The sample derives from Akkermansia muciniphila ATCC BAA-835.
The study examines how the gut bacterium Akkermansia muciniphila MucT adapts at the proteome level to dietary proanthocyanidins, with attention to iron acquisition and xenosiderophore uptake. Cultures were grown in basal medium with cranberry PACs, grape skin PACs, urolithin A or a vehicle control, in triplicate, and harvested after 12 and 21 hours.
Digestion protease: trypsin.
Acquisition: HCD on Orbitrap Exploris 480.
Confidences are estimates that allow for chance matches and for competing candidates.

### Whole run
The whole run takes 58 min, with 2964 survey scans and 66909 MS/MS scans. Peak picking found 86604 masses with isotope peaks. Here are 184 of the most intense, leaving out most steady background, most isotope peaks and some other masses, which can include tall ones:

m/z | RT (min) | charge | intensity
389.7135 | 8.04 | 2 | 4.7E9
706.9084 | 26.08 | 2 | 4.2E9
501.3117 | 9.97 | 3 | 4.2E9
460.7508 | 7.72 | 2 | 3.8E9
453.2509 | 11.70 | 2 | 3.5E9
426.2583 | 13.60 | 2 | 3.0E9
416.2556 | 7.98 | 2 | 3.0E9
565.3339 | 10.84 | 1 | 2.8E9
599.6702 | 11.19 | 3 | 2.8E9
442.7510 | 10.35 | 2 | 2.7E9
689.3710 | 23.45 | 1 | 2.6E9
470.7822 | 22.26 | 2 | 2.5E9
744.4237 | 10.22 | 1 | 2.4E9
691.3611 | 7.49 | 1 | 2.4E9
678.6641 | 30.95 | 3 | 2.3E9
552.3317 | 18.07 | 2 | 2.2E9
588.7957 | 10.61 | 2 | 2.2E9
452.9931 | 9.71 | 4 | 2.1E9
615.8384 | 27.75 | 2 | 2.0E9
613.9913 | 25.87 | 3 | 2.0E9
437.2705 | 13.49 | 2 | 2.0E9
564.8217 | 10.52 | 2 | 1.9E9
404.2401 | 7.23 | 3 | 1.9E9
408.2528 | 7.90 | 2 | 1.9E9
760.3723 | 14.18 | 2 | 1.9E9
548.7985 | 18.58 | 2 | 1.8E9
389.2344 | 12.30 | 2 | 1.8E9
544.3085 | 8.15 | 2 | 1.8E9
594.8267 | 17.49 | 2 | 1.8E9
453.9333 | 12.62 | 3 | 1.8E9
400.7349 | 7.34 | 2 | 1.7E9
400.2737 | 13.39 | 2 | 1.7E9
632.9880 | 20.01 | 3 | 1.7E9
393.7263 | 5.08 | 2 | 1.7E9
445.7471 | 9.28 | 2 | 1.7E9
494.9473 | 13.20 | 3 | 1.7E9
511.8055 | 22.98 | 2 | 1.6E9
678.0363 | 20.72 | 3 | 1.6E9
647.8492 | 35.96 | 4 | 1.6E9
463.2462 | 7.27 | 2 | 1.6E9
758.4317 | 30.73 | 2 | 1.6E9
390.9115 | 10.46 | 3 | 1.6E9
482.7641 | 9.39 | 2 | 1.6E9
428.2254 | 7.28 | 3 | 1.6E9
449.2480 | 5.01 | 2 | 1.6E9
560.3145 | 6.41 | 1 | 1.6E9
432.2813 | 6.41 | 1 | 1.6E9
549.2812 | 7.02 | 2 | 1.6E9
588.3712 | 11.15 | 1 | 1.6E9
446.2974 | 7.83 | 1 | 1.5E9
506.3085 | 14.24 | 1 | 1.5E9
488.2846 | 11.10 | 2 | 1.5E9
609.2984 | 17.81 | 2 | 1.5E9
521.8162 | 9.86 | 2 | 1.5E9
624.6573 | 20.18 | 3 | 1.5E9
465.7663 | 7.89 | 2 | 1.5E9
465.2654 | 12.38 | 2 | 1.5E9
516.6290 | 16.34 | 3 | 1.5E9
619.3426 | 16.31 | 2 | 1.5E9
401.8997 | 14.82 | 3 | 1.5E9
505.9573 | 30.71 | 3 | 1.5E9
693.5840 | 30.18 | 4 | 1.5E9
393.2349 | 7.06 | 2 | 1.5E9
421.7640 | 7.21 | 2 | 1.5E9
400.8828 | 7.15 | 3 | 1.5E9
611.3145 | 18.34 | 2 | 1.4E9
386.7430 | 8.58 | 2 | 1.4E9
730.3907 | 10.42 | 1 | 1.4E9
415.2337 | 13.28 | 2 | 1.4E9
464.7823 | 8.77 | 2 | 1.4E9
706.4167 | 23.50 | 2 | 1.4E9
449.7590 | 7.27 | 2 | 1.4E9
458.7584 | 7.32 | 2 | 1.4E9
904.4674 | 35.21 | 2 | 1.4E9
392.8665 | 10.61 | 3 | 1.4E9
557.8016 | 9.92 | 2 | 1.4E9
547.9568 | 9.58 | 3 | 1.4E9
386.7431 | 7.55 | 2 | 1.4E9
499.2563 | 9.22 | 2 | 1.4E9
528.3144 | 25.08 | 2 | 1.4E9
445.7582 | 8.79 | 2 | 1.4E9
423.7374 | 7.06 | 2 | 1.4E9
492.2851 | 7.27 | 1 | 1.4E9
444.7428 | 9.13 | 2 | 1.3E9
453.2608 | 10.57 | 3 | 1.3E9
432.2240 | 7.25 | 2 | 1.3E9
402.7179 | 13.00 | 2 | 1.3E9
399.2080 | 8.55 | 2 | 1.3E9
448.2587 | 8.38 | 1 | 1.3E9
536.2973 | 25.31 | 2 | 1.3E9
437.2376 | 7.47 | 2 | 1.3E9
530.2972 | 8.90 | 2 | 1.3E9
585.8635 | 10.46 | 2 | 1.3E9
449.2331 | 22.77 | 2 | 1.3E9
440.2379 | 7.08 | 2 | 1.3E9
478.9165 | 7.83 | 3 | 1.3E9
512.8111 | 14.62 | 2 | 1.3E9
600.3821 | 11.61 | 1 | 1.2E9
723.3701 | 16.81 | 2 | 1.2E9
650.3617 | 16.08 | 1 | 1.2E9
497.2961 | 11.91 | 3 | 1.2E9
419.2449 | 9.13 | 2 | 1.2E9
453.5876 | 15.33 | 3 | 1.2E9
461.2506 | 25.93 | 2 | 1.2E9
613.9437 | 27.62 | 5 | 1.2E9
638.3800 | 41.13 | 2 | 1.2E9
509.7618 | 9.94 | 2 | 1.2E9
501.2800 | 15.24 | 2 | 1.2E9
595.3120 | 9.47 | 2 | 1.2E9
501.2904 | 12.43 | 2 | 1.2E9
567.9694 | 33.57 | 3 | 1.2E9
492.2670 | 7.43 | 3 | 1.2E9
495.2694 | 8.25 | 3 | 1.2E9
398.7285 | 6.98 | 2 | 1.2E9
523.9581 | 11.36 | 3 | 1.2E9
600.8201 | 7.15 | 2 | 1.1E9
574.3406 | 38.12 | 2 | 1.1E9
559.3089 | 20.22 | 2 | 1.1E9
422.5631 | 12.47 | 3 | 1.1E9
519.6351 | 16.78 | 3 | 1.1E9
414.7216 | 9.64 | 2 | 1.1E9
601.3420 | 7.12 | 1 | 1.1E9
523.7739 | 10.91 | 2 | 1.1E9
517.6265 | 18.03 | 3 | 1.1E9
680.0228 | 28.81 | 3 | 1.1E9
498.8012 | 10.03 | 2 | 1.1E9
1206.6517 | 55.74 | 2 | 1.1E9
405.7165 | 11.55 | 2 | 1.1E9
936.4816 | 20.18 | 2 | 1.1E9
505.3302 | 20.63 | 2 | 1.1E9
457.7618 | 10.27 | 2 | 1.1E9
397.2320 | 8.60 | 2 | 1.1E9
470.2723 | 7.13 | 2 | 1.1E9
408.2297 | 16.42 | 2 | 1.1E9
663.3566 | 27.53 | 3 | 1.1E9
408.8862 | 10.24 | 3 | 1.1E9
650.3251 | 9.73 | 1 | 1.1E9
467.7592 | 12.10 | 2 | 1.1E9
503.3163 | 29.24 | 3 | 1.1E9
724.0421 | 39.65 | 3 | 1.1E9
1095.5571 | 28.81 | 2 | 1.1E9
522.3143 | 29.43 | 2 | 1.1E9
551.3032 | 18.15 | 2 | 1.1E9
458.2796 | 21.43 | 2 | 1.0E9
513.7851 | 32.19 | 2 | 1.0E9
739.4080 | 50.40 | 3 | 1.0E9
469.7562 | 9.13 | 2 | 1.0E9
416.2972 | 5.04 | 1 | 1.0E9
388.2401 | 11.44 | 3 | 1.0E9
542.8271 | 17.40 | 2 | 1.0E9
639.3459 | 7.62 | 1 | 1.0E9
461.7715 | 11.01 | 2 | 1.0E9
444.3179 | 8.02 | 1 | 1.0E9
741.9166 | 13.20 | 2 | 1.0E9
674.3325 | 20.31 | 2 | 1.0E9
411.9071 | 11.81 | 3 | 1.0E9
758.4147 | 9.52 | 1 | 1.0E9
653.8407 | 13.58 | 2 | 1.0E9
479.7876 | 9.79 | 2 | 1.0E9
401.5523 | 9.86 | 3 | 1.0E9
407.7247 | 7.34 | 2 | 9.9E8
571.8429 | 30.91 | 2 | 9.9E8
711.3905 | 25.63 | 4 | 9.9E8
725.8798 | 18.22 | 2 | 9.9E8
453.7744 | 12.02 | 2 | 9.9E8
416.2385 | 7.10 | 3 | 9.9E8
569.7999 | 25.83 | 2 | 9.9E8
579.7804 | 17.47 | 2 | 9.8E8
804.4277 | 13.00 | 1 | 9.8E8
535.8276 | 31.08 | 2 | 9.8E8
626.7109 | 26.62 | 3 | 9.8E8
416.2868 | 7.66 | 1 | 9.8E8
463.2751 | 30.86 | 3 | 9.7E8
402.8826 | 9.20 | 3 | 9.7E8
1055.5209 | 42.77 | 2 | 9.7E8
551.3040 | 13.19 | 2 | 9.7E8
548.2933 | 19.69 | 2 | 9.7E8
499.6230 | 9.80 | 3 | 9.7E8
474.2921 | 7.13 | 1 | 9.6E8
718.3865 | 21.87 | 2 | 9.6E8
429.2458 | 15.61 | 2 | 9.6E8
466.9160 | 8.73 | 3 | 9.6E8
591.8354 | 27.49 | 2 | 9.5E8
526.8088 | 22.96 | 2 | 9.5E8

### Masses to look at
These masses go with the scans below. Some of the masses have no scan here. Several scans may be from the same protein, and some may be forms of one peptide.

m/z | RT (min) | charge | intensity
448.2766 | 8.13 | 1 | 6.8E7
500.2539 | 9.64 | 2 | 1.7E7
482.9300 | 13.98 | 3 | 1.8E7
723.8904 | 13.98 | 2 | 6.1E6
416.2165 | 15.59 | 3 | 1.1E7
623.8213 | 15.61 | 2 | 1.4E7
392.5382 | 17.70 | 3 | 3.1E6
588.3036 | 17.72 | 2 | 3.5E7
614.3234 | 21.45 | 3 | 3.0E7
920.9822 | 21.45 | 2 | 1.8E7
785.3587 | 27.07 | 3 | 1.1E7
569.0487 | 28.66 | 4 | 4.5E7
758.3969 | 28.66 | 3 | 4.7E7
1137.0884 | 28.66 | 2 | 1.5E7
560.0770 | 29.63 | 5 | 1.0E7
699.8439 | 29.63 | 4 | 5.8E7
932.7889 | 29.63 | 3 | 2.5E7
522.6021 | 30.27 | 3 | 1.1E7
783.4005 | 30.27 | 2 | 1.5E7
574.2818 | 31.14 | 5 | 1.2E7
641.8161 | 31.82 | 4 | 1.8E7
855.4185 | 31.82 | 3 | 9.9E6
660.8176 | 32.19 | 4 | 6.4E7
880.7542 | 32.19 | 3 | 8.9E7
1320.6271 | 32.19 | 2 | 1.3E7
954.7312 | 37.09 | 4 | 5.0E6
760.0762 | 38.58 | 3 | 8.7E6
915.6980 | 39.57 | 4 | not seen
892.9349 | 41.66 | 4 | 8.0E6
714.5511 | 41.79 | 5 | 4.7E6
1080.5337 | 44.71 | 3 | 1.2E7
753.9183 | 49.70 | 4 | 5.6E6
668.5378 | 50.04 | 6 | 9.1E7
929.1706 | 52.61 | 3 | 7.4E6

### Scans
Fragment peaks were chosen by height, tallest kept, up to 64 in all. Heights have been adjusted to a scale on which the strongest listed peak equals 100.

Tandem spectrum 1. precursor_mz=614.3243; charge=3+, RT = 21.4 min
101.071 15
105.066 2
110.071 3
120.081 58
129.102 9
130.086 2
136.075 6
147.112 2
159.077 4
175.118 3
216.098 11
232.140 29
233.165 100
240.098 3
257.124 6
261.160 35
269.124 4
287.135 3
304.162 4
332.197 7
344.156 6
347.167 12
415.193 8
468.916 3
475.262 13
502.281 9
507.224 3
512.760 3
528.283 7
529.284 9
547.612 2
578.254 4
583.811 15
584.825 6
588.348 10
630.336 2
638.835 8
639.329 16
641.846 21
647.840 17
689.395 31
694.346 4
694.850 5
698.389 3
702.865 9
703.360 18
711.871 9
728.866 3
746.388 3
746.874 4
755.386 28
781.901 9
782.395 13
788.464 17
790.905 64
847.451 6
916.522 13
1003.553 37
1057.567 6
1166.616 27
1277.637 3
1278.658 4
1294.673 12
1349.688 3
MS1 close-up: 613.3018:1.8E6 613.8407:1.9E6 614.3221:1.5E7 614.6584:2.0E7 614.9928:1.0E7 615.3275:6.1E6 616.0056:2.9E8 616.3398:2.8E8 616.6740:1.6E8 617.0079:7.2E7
ID: FIASQQYSQVTLKDGR 0.99
From: 2-amino-3-ketobutyrate coenzyme A ligase (kbl, B2ULD3)
Ion assignments: 175.118 y1; 232.140 y2; 347.167 y3; 475.262 y4; 588.348 y5; 689.395 y6; 788.464 y7; 916.522 y8; 1003.553 y9; 502.281 y9++; 1166.616 y10; 583.811 y10++; 1294.673 y11; 647.840 y11++; 711.871 y12++; 755.386 y13++; 790.905 y14++; 847.451 y15++; 261.160 b2; 332.197 b3; 1277.637 y11-NH3; 638.835 y11-H2O++; 639.329 y11-NH3++; 702.865 y12-H2O++; 703.360 y12-NH3++; 746.388 y13-H2O++; 746.874 y13-NH3++; 781.901 y14-H2O++; 782.395 y14-NH3++; 233.165 a2; 159.077 int AS; 216.098 int SQ; 257.124 int QQ; 269.124 int ASQ-H2O; 287.135 int ASQ; 344.156 int SQQ; 415.193 int ASQQ; 101.071 immonium Q; 120.081 immonium F; 136.075 immonium Y

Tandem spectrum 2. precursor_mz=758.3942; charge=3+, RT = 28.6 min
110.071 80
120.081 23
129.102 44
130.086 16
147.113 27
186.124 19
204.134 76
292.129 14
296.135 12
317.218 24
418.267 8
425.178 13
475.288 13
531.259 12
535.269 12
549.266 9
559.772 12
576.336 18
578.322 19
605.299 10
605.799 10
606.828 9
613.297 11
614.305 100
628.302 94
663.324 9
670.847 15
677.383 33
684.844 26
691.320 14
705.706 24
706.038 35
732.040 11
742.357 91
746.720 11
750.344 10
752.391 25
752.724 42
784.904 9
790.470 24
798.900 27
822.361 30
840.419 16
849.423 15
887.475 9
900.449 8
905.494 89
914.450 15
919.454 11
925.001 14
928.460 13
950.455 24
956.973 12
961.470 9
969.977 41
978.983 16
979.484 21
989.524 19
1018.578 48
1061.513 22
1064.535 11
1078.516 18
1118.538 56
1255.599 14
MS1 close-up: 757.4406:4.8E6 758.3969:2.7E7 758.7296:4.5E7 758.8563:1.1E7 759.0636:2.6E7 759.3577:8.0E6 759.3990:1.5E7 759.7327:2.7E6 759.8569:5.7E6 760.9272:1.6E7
ID: GTHEYRGLFGHIDITTGTLGK 0.99
From: 2-amino-3-ketobutyrate coenzyme A ligase (kbl, B2ULD3)
Ion assignments: 147.113 y1; 204.134 y2; 317.218 y3; 418.267 y4; 475.288 y5; 576.336 y6; 677.383 y7; 790.470 y8; 905.494 y9; 1018.578 y10; 578.322 y11++; 606.828 y12++; 925.001 y17++; 989.524 y18++; 705.706 y19+++; 296.135 b3; 425.178 b4; 914.450 b8; 1061.513 b9; 531.259 b9++; 1118.538 b10; 559.772 b10++; 1255.599 b11; 628.302 b11++; 684.844 b12++; 742.357 b13++; 798.900 b14++; 849.423 b15++; 928.460 b17++; 978.983 b18++; 129.102 y1-H2O; 130.086 y1-NH3; 186.124 y2-H2O; 887.475 y9-H2O; 840.419 b15-H2O++; 919.454 b17-H2O++; 969.977 b18-H2O++; 752.391 precursor-H2O+++; 752.724 precursor-NH3+++; 110.071 immonium H; 120.081 immonium F; 706.038 y19+++ isotope; 979.484 b18++ isotope

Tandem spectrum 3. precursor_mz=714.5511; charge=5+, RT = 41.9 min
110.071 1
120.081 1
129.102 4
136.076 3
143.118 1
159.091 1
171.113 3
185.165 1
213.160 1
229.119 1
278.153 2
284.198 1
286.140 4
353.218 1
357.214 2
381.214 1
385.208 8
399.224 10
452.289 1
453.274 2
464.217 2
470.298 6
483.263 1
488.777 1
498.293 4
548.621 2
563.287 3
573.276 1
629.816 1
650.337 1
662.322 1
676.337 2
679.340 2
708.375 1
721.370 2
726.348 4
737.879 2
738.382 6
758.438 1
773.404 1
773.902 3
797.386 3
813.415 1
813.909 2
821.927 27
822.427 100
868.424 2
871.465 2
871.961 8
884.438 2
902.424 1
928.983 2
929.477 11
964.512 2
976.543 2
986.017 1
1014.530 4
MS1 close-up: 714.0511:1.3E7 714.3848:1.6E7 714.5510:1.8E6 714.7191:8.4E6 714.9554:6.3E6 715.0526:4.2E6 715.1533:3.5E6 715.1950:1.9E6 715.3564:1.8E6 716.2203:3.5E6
ID: MAKDVDNALHEVIQTWGHKTPEEAAAYVADMK 0.90
From: assimilatory sulfite reductase (NADPH) (Amuc_0631, B2UPJ1)
Ion assignments: 278.153 y2; 464.217 y4; 563.287 y5; 726.348 y6; 797.386 y7; 868.424 y8; 573.276 y16+++; 662.322 b12++; 129.102 y1-H2O; 110.071 immonium H; 136.076 immonium Y; 159.091 immonium W
Further peaks fit a co-eluting peptide: LGLDVPAPNLADWQRYVGR/3 at m/z 714.05, with 171.113 b2; 284.198 b3; 399.224 b4; 498.293 b5; 964.512 y7

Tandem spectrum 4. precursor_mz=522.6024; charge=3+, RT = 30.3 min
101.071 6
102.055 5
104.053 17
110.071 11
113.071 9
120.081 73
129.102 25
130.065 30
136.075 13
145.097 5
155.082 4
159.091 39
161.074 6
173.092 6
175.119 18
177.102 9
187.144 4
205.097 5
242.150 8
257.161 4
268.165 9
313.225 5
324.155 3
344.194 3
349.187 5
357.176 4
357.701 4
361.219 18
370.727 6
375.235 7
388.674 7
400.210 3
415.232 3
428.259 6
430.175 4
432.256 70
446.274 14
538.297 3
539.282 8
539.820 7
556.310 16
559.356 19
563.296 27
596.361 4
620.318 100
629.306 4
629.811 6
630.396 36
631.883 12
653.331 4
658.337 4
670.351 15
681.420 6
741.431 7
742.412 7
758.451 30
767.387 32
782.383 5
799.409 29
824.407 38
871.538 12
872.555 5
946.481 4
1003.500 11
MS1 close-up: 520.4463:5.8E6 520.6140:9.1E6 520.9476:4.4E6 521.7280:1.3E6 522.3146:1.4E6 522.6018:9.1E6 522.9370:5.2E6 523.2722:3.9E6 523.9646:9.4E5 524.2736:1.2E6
ID: KAIDQWGFGMASVR 0.99
From: 2-amino-3-ketobutyrate coenzyme A ligase (kbl, B2ULD3)
Ion assignments: 175.119 y1; 361.219 y3; 432.256 y4; 563.296 y5; 620.318 y6; 767.387 y7; 824.407 y8; 313.225 b3; 556.310 b5; 799.409 b7; 400.210 b7++; 946.481 b8; 1003.500 b9; 257.161 y2-NH3; 344.194 y3-NH3; 415.232 y4-NH3; 538.297 b5-H2O; 539.282 b5-NH3; 782.383 b7-NH3; 177.102 int GF-CO; 205.097 int GF; 357.176 int IDQ; 430.175 int DQW; 101.071 immonium Q; 104.053 immonium M; 120.081 immonium F; 159.091 immonium W
Further peaks fit a co-eluting peptide: ATLQALASLR/2 at m/z 522.32, with 173.092 b2; 375.235 y3; 446.274 y4; 559.356 y5; 630.396 y6; 758.451 y7; 871.538 y8

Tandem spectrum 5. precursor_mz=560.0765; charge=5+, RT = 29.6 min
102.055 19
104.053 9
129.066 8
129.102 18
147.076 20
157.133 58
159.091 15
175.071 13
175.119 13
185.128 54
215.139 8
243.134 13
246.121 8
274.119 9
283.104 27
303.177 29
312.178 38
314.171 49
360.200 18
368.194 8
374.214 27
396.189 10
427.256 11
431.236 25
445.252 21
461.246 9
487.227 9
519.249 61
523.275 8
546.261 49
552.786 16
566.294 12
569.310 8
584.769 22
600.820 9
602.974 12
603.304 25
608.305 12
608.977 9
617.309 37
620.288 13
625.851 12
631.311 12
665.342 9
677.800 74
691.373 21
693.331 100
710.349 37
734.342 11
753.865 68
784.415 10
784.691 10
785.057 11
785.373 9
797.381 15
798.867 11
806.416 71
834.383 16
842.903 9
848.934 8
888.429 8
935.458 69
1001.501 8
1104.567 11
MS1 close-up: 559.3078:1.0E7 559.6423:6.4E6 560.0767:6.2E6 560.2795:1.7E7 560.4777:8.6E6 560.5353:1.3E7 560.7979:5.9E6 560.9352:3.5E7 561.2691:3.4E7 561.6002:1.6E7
ID: RFRYANNDMADLEAKLQEADAAGAR 0.99
From: 2-amino-3-ketobutyrate coenzyme A ligase (kbl, B2ULD3)
Ion assignments: 175.119 y1; 303.177 y3; 374.214 y4; 445.252 y5; 631.311 y7; 1001.501 y10; 600.820 y12++; 665.342 y13++; 312.178 b4++; 519.249 b8++; 584.769 b9++; 620.288 b10++; 677.800 b11++; 734.342 b12++; 798.867 b13++; 834.383 b14++; 102.055 immonium E; 104.053 immonium M
Further peaks fit a co-eluting peptide: ALELFDAGGAR/2 at m/z 560.30, with 185.128 b2; 314.171 b3; 360.200 y4; 427.256 b4; 431.236 y5; 546.261 y6; 693.331 y7; 806.416 y8; 935.458 y9

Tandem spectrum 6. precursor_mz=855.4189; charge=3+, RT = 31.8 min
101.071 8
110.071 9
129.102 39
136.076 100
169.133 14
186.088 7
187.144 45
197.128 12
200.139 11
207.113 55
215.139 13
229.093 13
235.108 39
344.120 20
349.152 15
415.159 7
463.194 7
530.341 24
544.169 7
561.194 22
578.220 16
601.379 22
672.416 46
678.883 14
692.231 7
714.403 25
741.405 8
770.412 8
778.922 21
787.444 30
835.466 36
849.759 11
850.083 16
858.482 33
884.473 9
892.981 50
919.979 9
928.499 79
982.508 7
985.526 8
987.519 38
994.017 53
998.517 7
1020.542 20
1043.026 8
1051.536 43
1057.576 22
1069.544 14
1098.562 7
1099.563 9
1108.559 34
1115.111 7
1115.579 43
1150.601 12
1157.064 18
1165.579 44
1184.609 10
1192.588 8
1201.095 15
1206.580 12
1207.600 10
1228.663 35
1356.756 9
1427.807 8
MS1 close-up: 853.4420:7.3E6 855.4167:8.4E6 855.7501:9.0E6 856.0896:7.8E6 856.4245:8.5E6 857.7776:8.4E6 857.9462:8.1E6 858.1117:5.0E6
ID: YANNDMADLEAKLQEADAAGARVK 0.99
From: 2-amino-3-ketobutyrate coenzyme A ligase (kbl, B2ULD3)
Ion assignments: 530.341 y5; 601.379 y6; 672.416 y7; 787.444 y8; 858.482 y9; 987.519 y10; 1115.579 y11; 1228.663 y12; 1356.756 y13; 678.883 y13++; 1427.807 y14; 714.403 y14++; 778.922 y15++; 835.466 y16++; 892.981 y17++; 928.499 y18++; 994.017 y19++; 1051.536 y20++; 1108.559 y21++; 1165.579 y22++; 1201.095 y23++; 235.108 b2; 349.152 b3; 463.194 b4; 578.220 b5; 129.102 y1-H2O; 770.412 y8-NH3; 1098.562 y11-NH3; 884.473 y17-NH3++; 919.979 y18-NH3++; 1043.026 y20-NH3++; 1157.064 y22-NH3++; 1192.588 y23-NH3++; 561.194 b5-NH3; 692.231 b6-NH3; 207.113 a2; 186.088 int AN; 200.139 int AK; 229.093 int NN; 344.120 int NND; 415.159 int ANND; 101.071 immonium Q; 136.076 immonium Y; 1099.563 y11-NH3 isotope

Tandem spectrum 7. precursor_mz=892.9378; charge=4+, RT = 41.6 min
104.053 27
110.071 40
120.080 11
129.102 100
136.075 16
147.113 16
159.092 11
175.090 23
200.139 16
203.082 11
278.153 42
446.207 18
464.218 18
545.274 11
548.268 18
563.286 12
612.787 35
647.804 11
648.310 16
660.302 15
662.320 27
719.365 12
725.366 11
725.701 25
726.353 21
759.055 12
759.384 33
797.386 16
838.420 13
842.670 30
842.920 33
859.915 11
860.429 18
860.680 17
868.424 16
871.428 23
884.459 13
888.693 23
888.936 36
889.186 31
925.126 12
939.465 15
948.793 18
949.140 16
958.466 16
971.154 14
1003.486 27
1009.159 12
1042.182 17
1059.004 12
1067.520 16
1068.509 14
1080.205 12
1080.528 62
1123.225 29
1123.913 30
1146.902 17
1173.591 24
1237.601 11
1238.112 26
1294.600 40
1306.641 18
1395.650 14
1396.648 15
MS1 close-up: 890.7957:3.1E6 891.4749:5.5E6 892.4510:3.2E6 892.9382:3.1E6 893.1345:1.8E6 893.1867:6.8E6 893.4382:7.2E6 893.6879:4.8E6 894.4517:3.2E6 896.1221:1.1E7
The same neutral mass as scan 3, at another charge and at about the same time. The peaks in common include scan 3's b12++, y2, y4, y5, y6, y7 and y8.
ID: MAKDVDNALHEVIQTWGHKTPEEAAAYVADMK 0.99
From: assimilatory sulfite reductase (NADPH) (Amuc_0631, B2UPJ1)
Ion assignments: 147.113 y1; 278.153 y2; 464.218 y4; 563.286 y5; 726.353 y6; 797.386 y7; 868.424 y8; 939.465 y9; 1068.509 y10; 1294.600 y12; 647.804 y12++; 1395.650 y13; 1237.601 y22++; 203.082 b2; 446.207 b4; 545.274 b5; 660.302 b6; 958.466 b9; 548.268 b10++; 612.787 b11++; 662.320 b12++; 725.366 b19+++; 759.055 b20+++; 129.102 y1-H2O; 1306.641 b23-H2O++; 175.090 a2; 200.139 int AK; 104.053 immonium M; 110.071 immonium H; 136.075 immonium Y; 159.092 immonium W; 648.310 y12++ isotope; 725.701 b19+++ isotope; 1238.112 y22++ isotope; 1396.648 y13 isotope

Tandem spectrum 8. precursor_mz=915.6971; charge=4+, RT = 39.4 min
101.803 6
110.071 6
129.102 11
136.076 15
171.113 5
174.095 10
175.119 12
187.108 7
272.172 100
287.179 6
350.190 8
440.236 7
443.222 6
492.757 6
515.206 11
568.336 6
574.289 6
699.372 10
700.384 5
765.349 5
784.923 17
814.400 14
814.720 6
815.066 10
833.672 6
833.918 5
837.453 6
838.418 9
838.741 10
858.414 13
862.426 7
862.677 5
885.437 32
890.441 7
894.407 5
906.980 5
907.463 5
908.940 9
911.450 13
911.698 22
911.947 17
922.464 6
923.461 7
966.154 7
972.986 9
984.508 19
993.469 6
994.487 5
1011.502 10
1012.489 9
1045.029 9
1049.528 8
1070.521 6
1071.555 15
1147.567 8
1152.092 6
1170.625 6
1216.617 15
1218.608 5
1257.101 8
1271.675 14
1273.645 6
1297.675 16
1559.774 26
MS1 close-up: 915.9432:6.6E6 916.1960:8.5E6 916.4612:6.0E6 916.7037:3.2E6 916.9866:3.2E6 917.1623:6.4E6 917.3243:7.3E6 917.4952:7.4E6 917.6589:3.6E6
ID: DVDNALHEVIQTWGHKTPEEAAAYVADMKQHR 0.99
From: assimilatory sulfite reductase (NADPH) (Amuc_0631, B2UPJ1)
Ion assignments: 175.119 y1; 440.236 y3; 568.336 y4; 699.372 y5; 350.190 y5++; 814.400 y6; 885.437 y7; 443.222 y7++; 984.508 y8; 492.757 y8++; 1147.567 y9; 574.289 y9++; 1218.608 y10; 908.940 y16++; 1011.502 y26+++; 515.206 b5; 765.349 b7; 894.407 b8; 993.469 b9; 858.414 b15++; 922.464 b16++; 972.986 b17++; 814.720 b22+++; 1257.101 b23++; 838.418 b23+++; 1216.617 b11-H2O; 1012.489 b18-H2O++; 187.108 a2; 911.450 precursor-NH3++++; 171.113 int VA; 110.071 immonium H; 136.076 immonium Y; 911.698 precursor-NH3++++ isotope; 911.947 precursor-NH3++++ 2nd isotope
Further peaks fit a co-eluting peptide: FDPTVTVSFHLTVDPR/2 at m/z 915.97, with 272.172 y2; 994.487 b9; 1071.555 y9; 1170.625 y10; 1271.675 y11; 1559.774 b14

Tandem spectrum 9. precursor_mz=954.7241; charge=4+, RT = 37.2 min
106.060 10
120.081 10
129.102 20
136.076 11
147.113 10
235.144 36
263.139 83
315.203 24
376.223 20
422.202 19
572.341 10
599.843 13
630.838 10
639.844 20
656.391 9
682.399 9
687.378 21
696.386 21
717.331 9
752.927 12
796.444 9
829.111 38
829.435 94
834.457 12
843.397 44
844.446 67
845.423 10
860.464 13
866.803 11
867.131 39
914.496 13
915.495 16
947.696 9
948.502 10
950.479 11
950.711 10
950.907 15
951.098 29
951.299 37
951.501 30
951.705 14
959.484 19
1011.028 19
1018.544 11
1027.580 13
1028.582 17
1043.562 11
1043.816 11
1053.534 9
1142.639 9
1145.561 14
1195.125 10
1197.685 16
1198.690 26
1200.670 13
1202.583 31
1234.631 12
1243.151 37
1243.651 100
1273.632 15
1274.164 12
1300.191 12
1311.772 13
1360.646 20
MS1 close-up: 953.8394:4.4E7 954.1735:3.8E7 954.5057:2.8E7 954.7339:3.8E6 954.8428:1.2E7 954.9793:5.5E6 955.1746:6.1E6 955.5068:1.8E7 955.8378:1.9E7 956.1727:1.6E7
ID: DVDNALHEVIQTWGHKTPEEAAAYVADMKQHRR 0.60; else none of these 0.40
From: assimilatory sulfite reductase (NADPH) (Amuc_0631, B2UPJ1), if the peptide is right
Ion assignments: 950.479 precursor-NH3++++; 136.076 immonium Y
Further peaks fit a co-eluting peptide: VYLPSGKDAEGNMSVLGILNLDKEPAK/3 at m/z 953.51, with 147.113 y1; 263.139 b2; 315.203 y3; 376.223 b3; 572.341 y5; 914.496 y8; 1027.580 y9; 1197.685 y11

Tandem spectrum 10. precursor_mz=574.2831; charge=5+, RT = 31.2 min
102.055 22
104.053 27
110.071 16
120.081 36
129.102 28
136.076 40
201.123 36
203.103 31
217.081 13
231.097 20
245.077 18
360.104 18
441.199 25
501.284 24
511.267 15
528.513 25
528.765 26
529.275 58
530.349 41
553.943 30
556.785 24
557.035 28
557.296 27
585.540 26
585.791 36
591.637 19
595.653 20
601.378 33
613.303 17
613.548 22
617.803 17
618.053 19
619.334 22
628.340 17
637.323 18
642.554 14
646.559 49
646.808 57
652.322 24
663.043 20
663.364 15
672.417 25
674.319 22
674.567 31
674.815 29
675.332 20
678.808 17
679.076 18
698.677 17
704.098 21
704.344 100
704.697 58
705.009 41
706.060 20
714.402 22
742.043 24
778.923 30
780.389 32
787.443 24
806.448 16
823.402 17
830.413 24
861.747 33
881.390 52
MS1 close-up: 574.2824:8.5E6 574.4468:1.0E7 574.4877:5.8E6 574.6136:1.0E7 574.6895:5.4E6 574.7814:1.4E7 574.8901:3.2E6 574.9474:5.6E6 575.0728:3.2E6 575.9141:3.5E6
Compared with scan 6, this peptide measures about 303.14 Da heavier. Shared peaks include that scan's y6, y7, y8, y14++ and y15++.
ID: FRYANNDMADLEAKLQEADAAGARVK 0.90
From: 2-amino-3-ketobutyrate coenzyme A ligase (kbl, B2ULD3)
Ion assignments: 601.378 y6; 672.417 y7; 787.443 y8; 714.402 y14++; 778.923 y15++; 595.653 y17+++; 619.334 y18+++; 652.322 b5; 881.390 b7; 441.199 b7++; 129.102 y1-H2O; 102.055 immonium E; 104.053 immonium M; 120.081 immonium F; 136.076 immonium Y

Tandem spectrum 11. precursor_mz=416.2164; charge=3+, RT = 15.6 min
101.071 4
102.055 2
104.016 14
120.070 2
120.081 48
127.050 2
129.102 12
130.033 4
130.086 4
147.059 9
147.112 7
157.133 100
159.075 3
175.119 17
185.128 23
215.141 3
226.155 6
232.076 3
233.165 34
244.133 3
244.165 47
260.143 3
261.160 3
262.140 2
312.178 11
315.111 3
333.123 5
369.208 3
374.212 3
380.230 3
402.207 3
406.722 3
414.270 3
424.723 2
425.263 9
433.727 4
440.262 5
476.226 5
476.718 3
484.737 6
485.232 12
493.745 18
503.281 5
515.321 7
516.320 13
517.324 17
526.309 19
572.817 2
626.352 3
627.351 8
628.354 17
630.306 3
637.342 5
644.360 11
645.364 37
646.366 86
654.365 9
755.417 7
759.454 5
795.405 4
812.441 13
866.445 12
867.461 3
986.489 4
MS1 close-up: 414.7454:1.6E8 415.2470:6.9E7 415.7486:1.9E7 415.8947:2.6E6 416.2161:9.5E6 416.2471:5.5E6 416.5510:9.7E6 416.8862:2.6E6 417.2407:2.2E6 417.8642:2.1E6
ID: FIC[Propionamide]GTQTLHR 0.90
From: 2-amino-3-ketobutyrate coenzyme A ligase (kbl, B2ULD3)
Ion assignments: 175.119 y1; 312.178 y2; 425.263 y3; 526.309 y4; 654.365 y5; 755.417 y6; 812.441 y7; 406.722 y7++; 986.489 y8; 493.745 y8++; 261.160 b2; 637.342 y5-NH3; 369.208 y6-H2O++; 795.405 y7-NH3; 484.737 y8-H2O++; 485.232 y8-NH3++; 233.165 a2; 315.111 int C[Propionamide]GT-H2O; 333.123 int C[Propionamide]GT; 101.071 immonium Q; 120.081 immonium F

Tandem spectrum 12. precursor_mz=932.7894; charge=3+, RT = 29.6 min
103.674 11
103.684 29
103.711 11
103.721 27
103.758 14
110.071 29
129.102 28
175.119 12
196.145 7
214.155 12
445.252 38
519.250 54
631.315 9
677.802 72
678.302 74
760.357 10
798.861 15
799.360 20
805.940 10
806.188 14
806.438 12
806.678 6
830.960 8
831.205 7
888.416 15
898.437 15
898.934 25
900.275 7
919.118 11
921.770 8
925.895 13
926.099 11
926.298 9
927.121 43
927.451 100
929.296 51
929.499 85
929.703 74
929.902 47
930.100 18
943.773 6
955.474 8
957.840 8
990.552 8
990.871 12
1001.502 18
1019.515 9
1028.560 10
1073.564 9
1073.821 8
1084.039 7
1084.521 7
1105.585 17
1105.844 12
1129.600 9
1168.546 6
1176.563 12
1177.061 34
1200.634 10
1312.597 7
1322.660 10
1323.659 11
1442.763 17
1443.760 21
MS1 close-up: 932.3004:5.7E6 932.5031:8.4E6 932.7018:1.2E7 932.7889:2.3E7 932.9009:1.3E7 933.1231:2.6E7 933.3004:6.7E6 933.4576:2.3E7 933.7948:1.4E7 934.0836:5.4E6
The same neutral mass as scan 5, in a different charge state and at about the same time. Recurring here: scan 5's b8++, b11++, b13++, y1, y5, y7 and y10.
ID: RFRYANNDMADLEAKLQEADAAGAR 0.90
From: 2-amino-3-ketobutyrate coenzyme A ligase (kbl, B2ULD3)
Ion assignments: 175.119 y1; 445.252 y5; 631.315 y7; 760.357 y8; 888.416 y9; 1001.502 y10; 1129.600 y11; 1200.634 y12; 1442.763 y14; 519.250 b8++; 677.802 b11++; 798.861 b13++; 898.437 b15++; 1176.563 b20++; 927.121 precursor-NH3+++; 678.302 b11++ isotope; 799.360 b13++ isotope; 898.934 b15++ isotope; 927.451 precursor-NH3+++ isotope; 1443.760 y14 isotope

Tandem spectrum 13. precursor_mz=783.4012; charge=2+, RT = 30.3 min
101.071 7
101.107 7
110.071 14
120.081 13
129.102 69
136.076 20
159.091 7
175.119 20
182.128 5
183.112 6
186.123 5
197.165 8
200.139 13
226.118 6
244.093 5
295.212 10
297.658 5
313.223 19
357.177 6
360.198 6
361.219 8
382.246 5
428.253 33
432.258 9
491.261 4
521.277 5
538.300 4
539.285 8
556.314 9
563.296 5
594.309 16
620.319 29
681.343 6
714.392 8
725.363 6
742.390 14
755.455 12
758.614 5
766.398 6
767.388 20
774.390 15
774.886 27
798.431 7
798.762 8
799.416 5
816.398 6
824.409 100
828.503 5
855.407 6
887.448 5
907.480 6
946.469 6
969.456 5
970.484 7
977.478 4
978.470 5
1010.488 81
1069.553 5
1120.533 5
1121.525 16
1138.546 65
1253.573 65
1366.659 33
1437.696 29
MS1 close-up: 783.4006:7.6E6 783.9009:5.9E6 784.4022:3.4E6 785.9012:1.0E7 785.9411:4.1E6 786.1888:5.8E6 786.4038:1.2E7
The same neutral mass as scan 4, in a different charge state and at about the same time. Recurring here: scan 4's b7, y1, y3, y4, y5, y6, y7 and y8.
ID: KAIDQWGFGMASVR 0.99
From: 2-amino-3-ketobutyrate coenzyme A ligase (kbl, B2ULD3)
Ion assignments: 175.119 y1; 361.219 y3; 432.258 y4; 563.296 y5; 620.319 y6; 767.388 y7; 824.409 y8; 1010.488 y9; 1138.546 y10; 1253.573 y11; 1366.659 y12; 1437.696 y13; 200.139 b2; 313.223 b3; 428.253 b4; 556.314 b5; 742.390 b6; 799.416 b7; 1120.533 y10-H2O; 1121.525 y10-NH3; 182.128 b2-H2O; 183.112 b2-NH3; 295.212 b3-H2O; 538.300 b5-H2O; 539.285 b5-NH3; 725.363 b6-NH3; 101.107 a1; 714.392 a6; 774.390 precursor-H2O++; 774.886 precursor-NH3++; 244.093 int DQ; 357.177 int IDQ; 101.071 immonium Q; 120.081 immonium F; 159.091 immonium W

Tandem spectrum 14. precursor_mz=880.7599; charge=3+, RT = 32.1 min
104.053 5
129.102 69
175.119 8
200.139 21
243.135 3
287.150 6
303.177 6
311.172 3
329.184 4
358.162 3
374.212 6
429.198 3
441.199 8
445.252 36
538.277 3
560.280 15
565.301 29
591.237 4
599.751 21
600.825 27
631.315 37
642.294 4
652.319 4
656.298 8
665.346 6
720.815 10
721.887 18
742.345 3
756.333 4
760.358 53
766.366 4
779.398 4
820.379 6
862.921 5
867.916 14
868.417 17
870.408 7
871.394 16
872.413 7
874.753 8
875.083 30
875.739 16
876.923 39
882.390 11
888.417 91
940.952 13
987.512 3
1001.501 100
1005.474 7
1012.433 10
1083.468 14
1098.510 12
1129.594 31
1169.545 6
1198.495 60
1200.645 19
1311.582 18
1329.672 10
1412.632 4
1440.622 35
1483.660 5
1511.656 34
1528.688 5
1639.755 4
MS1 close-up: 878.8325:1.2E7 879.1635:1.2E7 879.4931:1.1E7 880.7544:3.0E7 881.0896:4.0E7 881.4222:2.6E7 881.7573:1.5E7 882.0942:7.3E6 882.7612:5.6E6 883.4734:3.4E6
Against scan 5, this peptide measures about 156.09 Da lighter. Shared peaks include scan 5's y1, y3, y4, y5, y7, y10, y12++ and y13++. Shifted by that mass, divided by the ion's charge: scan 5's b8++ to 441.199 (b7++ here), b11++ to 599.751 (b10++ here), b12++ to 656.298 (b11++ here), b13++ to 720.815 (b12++ here), b14++ to 756.333 (b13++ here).
ID: FRYANNDMADLEAKLQEADAAGAR 0.90
From: 2-amino-3-ketobutyrate coenzyme A ligase (kbl, B2ULD3)
Ion assignments: 175.119 y1; 303.177 y3; 374.212 y4; 445.252 y5; 560.280 y6; 631.315 y7; 760.358 y8; 888.417 y9; 1001.501 y10; 1129.594 y11; 565.301 y11++; 1200.645 y12; 600.825 y12++; 1329.672 y13; 665.346 y13++; 721.887 y14++; 779.398 y15++; 538.277 b4; 652.319 b5; 766.366 b6; 441.199 b7++; 1012.433 b8; 1083.468 b9; 1198.495 b10; 599.751 b10++; 1311.582 b11; 656.298 b11++; 1440.622 b12; 720.815 b12++; 1511.656 b13; 756.333 b13++; 1639.755 b14; 820.379 b14++; 876.923 b15++; 940.952 b16++; 1005.474 b17++; 1098.510 b19++; 1169.545 b21++; 742.345 y8-H2O; 870.408 y9-H2O; 871.394 y9-NH3; 287.150 b2-NH3; 591.237 b10-NH3++; 867.916 b15-H2O++; 868.417 b15-NH3++; 1412.632 a12; 1483.660 a13; 874.753 precursor-H2O+++; 875.083 precursor-NH3+++; 200.139 int AK; 243.135 int LE; 311.172 int EAK-H2O; 329.184 int EAK; 358.162 int DLE; 429.198 int ADLE; 104.053 immonium M

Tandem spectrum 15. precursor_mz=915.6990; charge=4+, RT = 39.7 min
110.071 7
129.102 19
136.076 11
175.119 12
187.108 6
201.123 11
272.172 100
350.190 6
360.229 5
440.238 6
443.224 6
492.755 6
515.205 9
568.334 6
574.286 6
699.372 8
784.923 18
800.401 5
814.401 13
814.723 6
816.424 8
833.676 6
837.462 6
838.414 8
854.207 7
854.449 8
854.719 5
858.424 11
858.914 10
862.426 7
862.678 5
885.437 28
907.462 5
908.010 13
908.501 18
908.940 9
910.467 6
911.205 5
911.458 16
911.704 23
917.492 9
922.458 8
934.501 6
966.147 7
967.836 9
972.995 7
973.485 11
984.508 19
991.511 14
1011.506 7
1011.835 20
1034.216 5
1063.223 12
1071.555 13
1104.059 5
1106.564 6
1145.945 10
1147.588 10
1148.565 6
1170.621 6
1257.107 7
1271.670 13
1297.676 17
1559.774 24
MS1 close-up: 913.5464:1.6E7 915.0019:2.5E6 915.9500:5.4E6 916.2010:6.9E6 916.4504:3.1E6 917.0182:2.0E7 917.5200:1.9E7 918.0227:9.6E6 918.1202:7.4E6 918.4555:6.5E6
Same precursor as scan 8 and at about the same time. Shared peaks include scan 8's y7, y7++, y8, y8++, y9, y9++, y16++ and y26+++.
ID: DVDNALHEVIQTWGHKTPEEAAAYVADMKQHR 0.90
From: assimilatory sulfite reductase (NADPH) (Amuc_0631, B2UPJ1)
Ion assignments: 175.119 y1; 440.238 y3; 568.334 y4; 699.372 y5; 350.190 y5++; 814.401 y6; 885.437 y7; 443.224 y7++; 984.508 y8; 492.755 y8++; 1147.588 y9; 574.286 y9++; 908.940 y16++; 1011.506 y26+++; 515.205 b5; 1106.564 b10; 858.424 b15++; 922.458 b16++; 972.995 b17++; 814.723 b22+++; 1257.107 b23++; 838.414 b23+++; 187.108 a2; 911.205 precursor-H2O++++; 911.458 precursor-NH3++++; 110.071 immonium H; 136.076 immonium Y; 911.704 precursor-NH3++++ isotope; 1011.835 y26+++ isotope
Further peaks fit a co-eluting peptide: FDPTVTVSFHLTVDPR/2 at m/z 915.97, with 272.172 y2; 837.462 y7; 1071.555 y9; 1271.670 y11; 1559.774 b14

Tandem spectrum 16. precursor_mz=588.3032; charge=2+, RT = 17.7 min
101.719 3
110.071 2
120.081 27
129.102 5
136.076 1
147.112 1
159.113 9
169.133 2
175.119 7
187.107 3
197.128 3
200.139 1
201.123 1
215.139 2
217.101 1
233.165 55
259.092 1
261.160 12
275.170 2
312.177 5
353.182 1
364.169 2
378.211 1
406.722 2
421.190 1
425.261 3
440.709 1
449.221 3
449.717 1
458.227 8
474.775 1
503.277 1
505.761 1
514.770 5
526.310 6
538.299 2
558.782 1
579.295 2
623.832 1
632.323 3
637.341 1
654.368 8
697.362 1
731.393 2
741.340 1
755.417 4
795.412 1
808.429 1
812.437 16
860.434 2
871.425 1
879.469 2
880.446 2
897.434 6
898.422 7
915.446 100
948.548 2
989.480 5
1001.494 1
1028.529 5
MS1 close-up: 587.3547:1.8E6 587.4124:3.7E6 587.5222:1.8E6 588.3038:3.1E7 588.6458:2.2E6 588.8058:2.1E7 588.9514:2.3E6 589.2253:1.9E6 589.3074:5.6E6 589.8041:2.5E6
Relative to scan 11, this peptide measures about 71.04 Da lighter. The peaks in common include that scan's y1, y2, y3, y4, y5, y6, y7 and y7++. Moved by the same mass, divided by the ion's charge: scan 11's y8 to 915.446, y8++ to 458.227.
ID: FICGTQTLHR 0.99
From: 2-amino-3-ketobutyrate coenzyme A ligase (kbl, B2ULD3)
Ion assignments: 175.119 y1; 312.177 y2; 425.261 y3; 526.310 y4; 654.368 y5; 755.417 y6; 378.211 y6++; 812.437 y7; 406.722 y7++; 915.446 y8; 458.227 y8++; 1028.529 y9; 514.770 y9++; 261.160 b2; 364.169 b3; 421.190 b4; 1001.494 b9; 637.341 y5-NH3; 795.412 y7-NH3; 897.434 y8-H2O; 898.422 y8-NH3; 449.221 y8-H2O++; 449.717 y8-NH3++; 505.761 y9-H2O++; 233.165 a2; 579.295 precursor-H2O++; 197.128 int TL-H2O; 215.139 int TL; 217.101 int IC; 110.071 immonium H; 120.081 immonium F
Further peaks fit a co-eluting peptide: SVEEVEEVAGK/2 at m/z 588.29, with 147.112 y1; 187.107 b2; 275.170 y3; 632.323 y6; 731.393 y7; 860.434 y8; 989.480 y9

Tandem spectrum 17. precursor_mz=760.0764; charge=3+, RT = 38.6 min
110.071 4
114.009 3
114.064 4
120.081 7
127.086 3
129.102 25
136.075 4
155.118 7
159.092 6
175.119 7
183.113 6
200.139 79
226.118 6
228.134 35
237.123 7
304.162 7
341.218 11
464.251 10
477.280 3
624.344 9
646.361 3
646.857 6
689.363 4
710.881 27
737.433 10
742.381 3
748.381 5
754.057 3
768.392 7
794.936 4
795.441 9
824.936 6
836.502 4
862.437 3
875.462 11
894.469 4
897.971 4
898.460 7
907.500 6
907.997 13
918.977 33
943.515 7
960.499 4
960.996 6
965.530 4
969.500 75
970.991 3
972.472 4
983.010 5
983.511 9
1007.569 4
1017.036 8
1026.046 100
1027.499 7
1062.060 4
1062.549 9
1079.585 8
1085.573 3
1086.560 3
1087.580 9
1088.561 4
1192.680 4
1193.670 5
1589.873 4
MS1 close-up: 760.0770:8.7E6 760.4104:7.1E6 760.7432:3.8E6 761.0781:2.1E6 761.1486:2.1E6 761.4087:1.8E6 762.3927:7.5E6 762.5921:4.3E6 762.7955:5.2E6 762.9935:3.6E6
ID: NILTSTLDGLRAEGLYKEER 0.99
From: 2-amino-3-ketobutyrate coenzyme A ligase (kbl, B2ULD3)
Ion assignments: 175.119 y1; 304.162 y2; 894.469 y7; 710.881 y12++; 768.392 y13++; 824.936 y14++; 875.462 y15++; 918.977 y16++; 969.500 y17++; 1026.046 y18++; 228.134 b2; 341.218 b3; 960.499 y17-H2O++; 1017.036 y18-H2O++; 898.460 b9-NH3; 200.139 a2; 136.075 immonium Y; 960.996 y17-H2O++ isotope

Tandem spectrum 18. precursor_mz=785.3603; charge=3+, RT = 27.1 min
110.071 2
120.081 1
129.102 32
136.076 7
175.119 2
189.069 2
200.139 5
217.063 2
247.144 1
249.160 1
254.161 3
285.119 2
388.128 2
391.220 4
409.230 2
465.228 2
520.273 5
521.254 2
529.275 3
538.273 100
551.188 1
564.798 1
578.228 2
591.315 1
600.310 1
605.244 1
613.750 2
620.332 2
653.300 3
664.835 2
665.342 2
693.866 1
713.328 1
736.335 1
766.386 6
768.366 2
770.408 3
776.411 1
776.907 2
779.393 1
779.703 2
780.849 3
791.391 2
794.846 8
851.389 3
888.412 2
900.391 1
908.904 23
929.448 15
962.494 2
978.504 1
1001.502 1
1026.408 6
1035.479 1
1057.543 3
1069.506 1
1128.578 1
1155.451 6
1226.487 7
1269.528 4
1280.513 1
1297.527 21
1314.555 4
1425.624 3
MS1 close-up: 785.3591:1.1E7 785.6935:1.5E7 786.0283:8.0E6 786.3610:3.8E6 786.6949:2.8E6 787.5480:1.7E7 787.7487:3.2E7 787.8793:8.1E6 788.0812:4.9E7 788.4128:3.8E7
ID: YANNDM[Oxidation]ADLEAKLQEADAAGAR selected as M+1 0.45; else YAN[Deamidated]NDM[Oxidation]ADLEAKLQEADAAGAR 0.10; else YANN[Deamidated]DM[Oxidation]ADLEAKLQEADAAGAR 0.10; else none of these 0.35
Deamidation and a 13C precursor both add about 1 Da.
From: 2-amino-3-ketobutyrate coenzyme A ligase (kbl, B2ULD3), if the peptide is right
Ion assignments, taking the likeliest candidate: 175.119 y1; 888.412 y9; 1001.502 y10; 665.342 y13++; 779.393 y15++; 578.228 b5; 136.076 immonium Y

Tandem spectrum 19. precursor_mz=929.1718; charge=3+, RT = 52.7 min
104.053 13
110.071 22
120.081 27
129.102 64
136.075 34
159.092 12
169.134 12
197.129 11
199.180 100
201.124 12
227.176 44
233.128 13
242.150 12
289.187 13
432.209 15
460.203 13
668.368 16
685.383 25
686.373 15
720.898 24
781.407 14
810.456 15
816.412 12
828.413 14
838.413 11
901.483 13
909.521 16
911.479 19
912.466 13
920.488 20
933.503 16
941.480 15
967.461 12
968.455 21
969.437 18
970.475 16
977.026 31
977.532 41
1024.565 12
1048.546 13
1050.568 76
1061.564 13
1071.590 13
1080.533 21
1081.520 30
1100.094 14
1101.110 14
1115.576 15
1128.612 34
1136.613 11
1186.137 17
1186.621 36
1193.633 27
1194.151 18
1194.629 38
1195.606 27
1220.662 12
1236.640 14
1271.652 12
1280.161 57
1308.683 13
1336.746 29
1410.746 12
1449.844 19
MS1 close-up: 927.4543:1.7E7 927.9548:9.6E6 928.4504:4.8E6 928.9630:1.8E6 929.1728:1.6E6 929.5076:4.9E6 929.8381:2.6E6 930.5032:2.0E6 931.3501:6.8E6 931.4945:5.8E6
ID: LISTDGVFSMDGIIAQLDKIHELAAK 0.90
From: 2-amino-3-ketobutyrate coenzyme A ligase (kbl, B2ULD3)
Ion assignments: 289.187 y3; 668.368 y6; 1024.565 y9; 1336.746 y12; 1449.844 y13; 933.503 y17++; 977.026 y18++; 1050.568 y19++; 1100.094 y20++; 1128.612 y21++; 1186.137 y22++; 1236.640 y23++; 1280.161 y24++; 227.176 b2; 686.373 b7; 920.488 b9; 129.102 y1-H2O; 201.124 y2-NH3; 1271.652 y24-NH3++; 199.180 a2; 242.150 int QL; 104.053 immonium M; 110.071 immonium H; 120.081 immonium F; 977.532 y18++ isotope

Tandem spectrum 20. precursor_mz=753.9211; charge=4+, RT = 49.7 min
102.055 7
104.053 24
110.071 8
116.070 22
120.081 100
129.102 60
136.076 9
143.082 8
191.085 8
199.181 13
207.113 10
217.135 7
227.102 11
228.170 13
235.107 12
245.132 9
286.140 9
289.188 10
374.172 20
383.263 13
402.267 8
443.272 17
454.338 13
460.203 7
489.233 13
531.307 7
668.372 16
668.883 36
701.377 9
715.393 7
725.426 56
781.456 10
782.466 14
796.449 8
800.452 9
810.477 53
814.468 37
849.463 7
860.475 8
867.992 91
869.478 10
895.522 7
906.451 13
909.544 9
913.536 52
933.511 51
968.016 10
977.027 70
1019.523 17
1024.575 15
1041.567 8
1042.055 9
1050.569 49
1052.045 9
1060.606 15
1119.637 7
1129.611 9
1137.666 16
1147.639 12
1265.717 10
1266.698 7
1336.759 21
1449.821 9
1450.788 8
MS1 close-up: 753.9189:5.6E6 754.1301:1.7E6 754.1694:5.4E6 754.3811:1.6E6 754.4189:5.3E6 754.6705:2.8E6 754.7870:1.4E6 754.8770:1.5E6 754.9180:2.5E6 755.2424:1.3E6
Against scan 19, the neutral mass is about 227.16 Da heavier. The peaks in common include that scan's y3, y6, y9, y12, y17++, y18++ and y19++. Shifted by that mass: that scan's b2 to 454.338 (b4 here), b7 to 913.536 (b9 here), b9 to 1147.639 (b11 here).
ID: VKLISTDGVFSMDGIIAQLDKIHELAAK 0.99
From: 2-amino-3-ketobutyrate coenzyme A ligase (kbl, B2ULD3)
Ion assignments: 289.188 y3; 402.267 y4; 531.307 y5; 668.372 y6; 781.456 y7; 909.544 y8; 1024.575 y9; 1137.666 y10; 1265.717 y11; 1336.759 y12; 668.883 y12++; 725.426 y13++; 810.477 y15++; 867.992 y16++; 933.511 y17++; 977.027 y18++; 1050.569 y19++; 228.170 b2; 454.338 b4; 814.468 b8; 913.536 b9; 1060.606 b10; 1147.639 b11; 129.102 y1-H2O; 968.016 y18-H2O++; 1041.567 y19-H2O++; 1042.055 y19-NH3++; 796.449 b8-H2O; 895.522 b9-H2O; 1129.611 b11-H2O; 1119.637 a11; 143.082 int AA; 207.113 int FS-CO; 235.107 int FS; 286.140 int DGI; 102.055 immonium E; 104.053 immonium M; 110.071 immonium H; 120.081 immonium F

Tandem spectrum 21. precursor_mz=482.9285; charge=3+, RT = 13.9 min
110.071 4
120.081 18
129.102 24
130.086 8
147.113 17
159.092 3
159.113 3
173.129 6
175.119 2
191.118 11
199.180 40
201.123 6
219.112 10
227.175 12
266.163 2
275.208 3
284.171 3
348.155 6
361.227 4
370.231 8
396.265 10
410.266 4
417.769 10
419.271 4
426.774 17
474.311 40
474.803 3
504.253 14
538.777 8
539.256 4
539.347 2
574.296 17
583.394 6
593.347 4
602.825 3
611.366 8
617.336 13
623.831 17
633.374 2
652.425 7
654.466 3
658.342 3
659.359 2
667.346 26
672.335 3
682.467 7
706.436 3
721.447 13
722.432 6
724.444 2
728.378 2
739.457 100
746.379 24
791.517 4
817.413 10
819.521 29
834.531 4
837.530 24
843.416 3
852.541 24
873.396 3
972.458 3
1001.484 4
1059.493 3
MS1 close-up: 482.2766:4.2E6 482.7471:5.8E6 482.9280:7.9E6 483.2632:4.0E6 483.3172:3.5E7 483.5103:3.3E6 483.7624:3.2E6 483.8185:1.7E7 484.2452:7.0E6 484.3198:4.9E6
ID: LSVAWSRDQEKK 0.99
From: assimilatory sulfite reductase (NADPH) (Amuc_0631, B2UPJ1)
Ion assignments: 147.113 y1; 275.208 y2; 538.777 y8++; 574.296 y9++; 623.831 y10++; 667.346 y11++; 201.123 b2; 129.102 y1-H2O; 130.086 y1-NH3; 658.342 y11-H2O++; 173.129 a2; 159.092 immonium W
Further peaks fit a co-eluting peptide: FAELSQNR/2 at m/z 482.75, with 175.119 y1; 219.112 b2; 348.155 b3; 504.253 y4; 617.336 y5; 746.379 y6; 817.413 y7

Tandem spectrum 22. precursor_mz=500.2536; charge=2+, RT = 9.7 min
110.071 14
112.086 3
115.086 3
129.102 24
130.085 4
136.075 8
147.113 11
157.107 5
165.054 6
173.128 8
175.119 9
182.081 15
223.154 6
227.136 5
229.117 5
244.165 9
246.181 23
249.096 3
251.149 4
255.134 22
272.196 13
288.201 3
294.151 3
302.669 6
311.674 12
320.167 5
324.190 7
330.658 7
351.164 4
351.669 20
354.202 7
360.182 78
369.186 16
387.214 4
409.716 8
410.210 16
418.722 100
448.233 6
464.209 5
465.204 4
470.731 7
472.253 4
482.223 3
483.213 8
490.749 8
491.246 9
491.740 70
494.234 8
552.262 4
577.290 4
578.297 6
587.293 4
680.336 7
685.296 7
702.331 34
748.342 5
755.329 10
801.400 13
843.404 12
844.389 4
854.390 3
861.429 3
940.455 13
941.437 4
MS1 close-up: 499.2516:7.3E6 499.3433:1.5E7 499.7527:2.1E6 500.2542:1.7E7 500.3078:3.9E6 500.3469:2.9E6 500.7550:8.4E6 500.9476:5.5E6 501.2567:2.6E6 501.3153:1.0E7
ID: RYQRDVY 0.99
From: assimilatory sulfite reductase (NADPH) (Amuc_0631, B2UPJ1)
Ion assignments: 182.081 y1; 680.336 y5; 843.404 y6; 320.167 b2; 448.233 b3; 302.669 b4++; 360.182 b5++; 409.716 b6++; 702.331 b5-NH3; 351.669 b5-NH3++; 801.400 b6-NH3; 491.246 precursor-H2O++; 491.740 precursor-NH3++; 112.086 immonium R-NH3; 136.075 immonium Y

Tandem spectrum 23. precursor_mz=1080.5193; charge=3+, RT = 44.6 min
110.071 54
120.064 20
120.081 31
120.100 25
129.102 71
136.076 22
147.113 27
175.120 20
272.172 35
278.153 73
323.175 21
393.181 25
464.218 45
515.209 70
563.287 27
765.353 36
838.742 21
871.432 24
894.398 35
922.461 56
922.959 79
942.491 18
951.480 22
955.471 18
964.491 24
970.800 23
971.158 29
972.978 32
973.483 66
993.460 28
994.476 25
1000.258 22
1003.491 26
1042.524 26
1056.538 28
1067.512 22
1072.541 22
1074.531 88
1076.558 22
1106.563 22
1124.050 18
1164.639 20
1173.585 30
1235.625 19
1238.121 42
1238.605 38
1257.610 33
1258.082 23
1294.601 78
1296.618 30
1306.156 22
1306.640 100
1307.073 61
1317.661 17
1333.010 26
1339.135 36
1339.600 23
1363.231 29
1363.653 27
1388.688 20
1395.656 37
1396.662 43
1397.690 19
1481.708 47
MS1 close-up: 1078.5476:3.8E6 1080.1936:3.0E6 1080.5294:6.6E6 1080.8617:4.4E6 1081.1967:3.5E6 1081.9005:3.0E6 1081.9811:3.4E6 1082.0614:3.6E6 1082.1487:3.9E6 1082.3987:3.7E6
ID: DVDNALHEVIQ[Deamidated]TWGHKTPEEAAAYVADMK 0.40; else none of these 0.60
From: assimilatory sulfite reductase (NADPH) (Amuc_0631, B2UPJ1), if the peptide is right
Ion assignments: 147.113 y1; 278.153 y2; 393.181 y3; 464.218 y4; 563.287 y5; 1294.601 y12; 1395.656 y13; 1067.512 y19++; 1124.050 y20++; 1173.585 y21++; 1238.121 y22++; 1306.640 y23++; 515.209 b5; 765.353 b7; 894.398 b8; 993.460 b9; 1106.563 b10; 922.959 b16++; 973.483 b17++; 1257.610 b23++; 1339.135 b24++; 1388.688 b25++; 1481.708 b27++; 129.102 y1-H2O; 994.476 y18-NH3++; 964.491 b17-H2O++; 1074.531 precursor-H2O+++; 110.071 immonium H; 136.076 immonium Y; 1396.662 y13 isotope

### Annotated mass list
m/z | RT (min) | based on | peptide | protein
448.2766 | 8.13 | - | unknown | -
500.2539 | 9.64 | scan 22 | RYQRDVY | assimilatory sulfite reductase (NADPH) (B2UPJ1)
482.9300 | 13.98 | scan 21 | LSVAWSRDQEKK | assimilatory sulfite reductase (NADPH) (B2UPJ1)
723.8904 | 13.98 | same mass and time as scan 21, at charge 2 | LSVAWSRDQEKK | assimilatory sulfite reductase (NADPH) (B2UPJ1)
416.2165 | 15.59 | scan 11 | FIC[Propionamide]GTQTLHR | kbl
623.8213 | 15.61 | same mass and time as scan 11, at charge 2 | FIC[Propionamide]GTQTLHR | kbl
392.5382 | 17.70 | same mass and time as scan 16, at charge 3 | FICGTQTLHR | kbl
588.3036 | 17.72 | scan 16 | FICGTQTLHR | kbl
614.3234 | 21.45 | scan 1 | FIASQQYSQVTLKDGR | kbl
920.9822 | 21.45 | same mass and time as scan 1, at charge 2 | FIASQQYSQVTLKDGR | kbl
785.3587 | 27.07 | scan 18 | YANNDM[Oxidation]ADLEAKLQEADAAGAR selected as M+1 (only a guess) | kbl, if the peptide is right
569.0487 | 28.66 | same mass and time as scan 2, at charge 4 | GTHEYRGLFGHIDITTGTLGK | kbl
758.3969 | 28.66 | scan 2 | GTHEYRGLFGHIDITTGTLGK | kbl
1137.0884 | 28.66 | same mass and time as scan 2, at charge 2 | GTHEYRGLFGHIDITTGTLGK | kbl
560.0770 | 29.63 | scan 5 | RFRYANNDMADLEAKLQEADAAGAR | kbl
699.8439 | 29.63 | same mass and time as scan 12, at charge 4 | RFRYANNDMADLEAKLQEADAAGAR | kbl
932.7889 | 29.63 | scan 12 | RFRYANNDMADLEAKLQEADAAGAR | kbl
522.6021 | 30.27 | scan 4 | KAIDQWGFGMASVR | kbl
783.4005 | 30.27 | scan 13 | KAIDQWGFGMASVR | kbl
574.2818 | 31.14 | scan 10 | FRYANNDMADLEAKLQEADAAGARVK | kbl
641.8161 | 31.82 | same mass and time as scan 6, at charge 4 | YANNDMADLEAKLQEADAAGARVK | kbl
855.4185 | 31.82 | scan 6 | YANNDMADLEAKLQEADAAGARVK | kbl
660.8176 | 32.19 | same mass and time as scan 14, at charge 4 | FRYANNDMADLEAKLQEADAAGAR | kbl
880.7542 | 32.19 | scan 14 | FRYANNDMADLEAKLQEADAAGAR | kbl
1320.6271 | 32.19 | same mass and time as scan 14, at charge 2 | FRYANNDMADLEAKLQEADAAGAR | kbl
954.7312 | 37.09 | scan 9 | DVDNALHEVIQTWGHKTPEEAAAYVADMKQHRR (uncertain) | assimilatory sulfite reductase (NADPH) (B2UPJ1), if the peptide is right
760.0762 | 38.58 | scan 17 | NILTSTLDGLRAEGLYKEER | kbl
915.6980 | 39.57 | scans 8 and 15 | DVDNALHEVIQTWGHKTPEEAAAYVADMKQHR | assimilatory sulfite reductase (NADPH) (B2UPJ1)
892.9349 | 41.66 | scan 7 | MAKDVDNALHEVIQTWGHKTPEEAAAYVADMK | assimilatory sulfite reductase (NADPH) (B2UPJ1)
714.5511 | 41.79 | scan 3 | MAKDVDNALHEVIQTWGHKTPEEAAAYVADMK | assimilatory sulfite reductase (NADPH) (B2UPJ1)
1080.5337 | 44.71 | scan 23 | DVDNALHEVIQ[Deamidated]TWGHKTPEEAAAYVADMK (only a guess) | assimilatory sulfite reductase (NADPH) (B2UPJ1), if the peptide is right
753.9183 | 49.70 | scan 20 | VKLISTDGVFSMDGIIAQLDKIHELAAK | kbl
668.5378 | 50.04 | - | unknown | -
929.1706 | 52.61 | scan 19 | LISTDGVFSMDGIIAQLDKIHELAAK | kbl

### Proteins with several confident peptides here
- Scans 1, 2, 4, 5, 6, 10, 11, 12, 13, 14, 16, 17, 19 and 20: 11 peptides of 2-amino-3-ketobutyrate coenzyme A ligase (kbl, B2ULD3). These scans cover residues 8-43, 68-91, 151-203 and 225-245 of its 399 residues. Scan 18 may belong here too.
- Scans 3, 7, 8, 15, 21 and 22: 4 peptides of assimilatory sulfite reductase (NADPH) (Amuc_0631, B2UPJ1). These scans cover residues 291-302 and 335-376 of its 376 residues. Scans 9 and 23 may belong here too.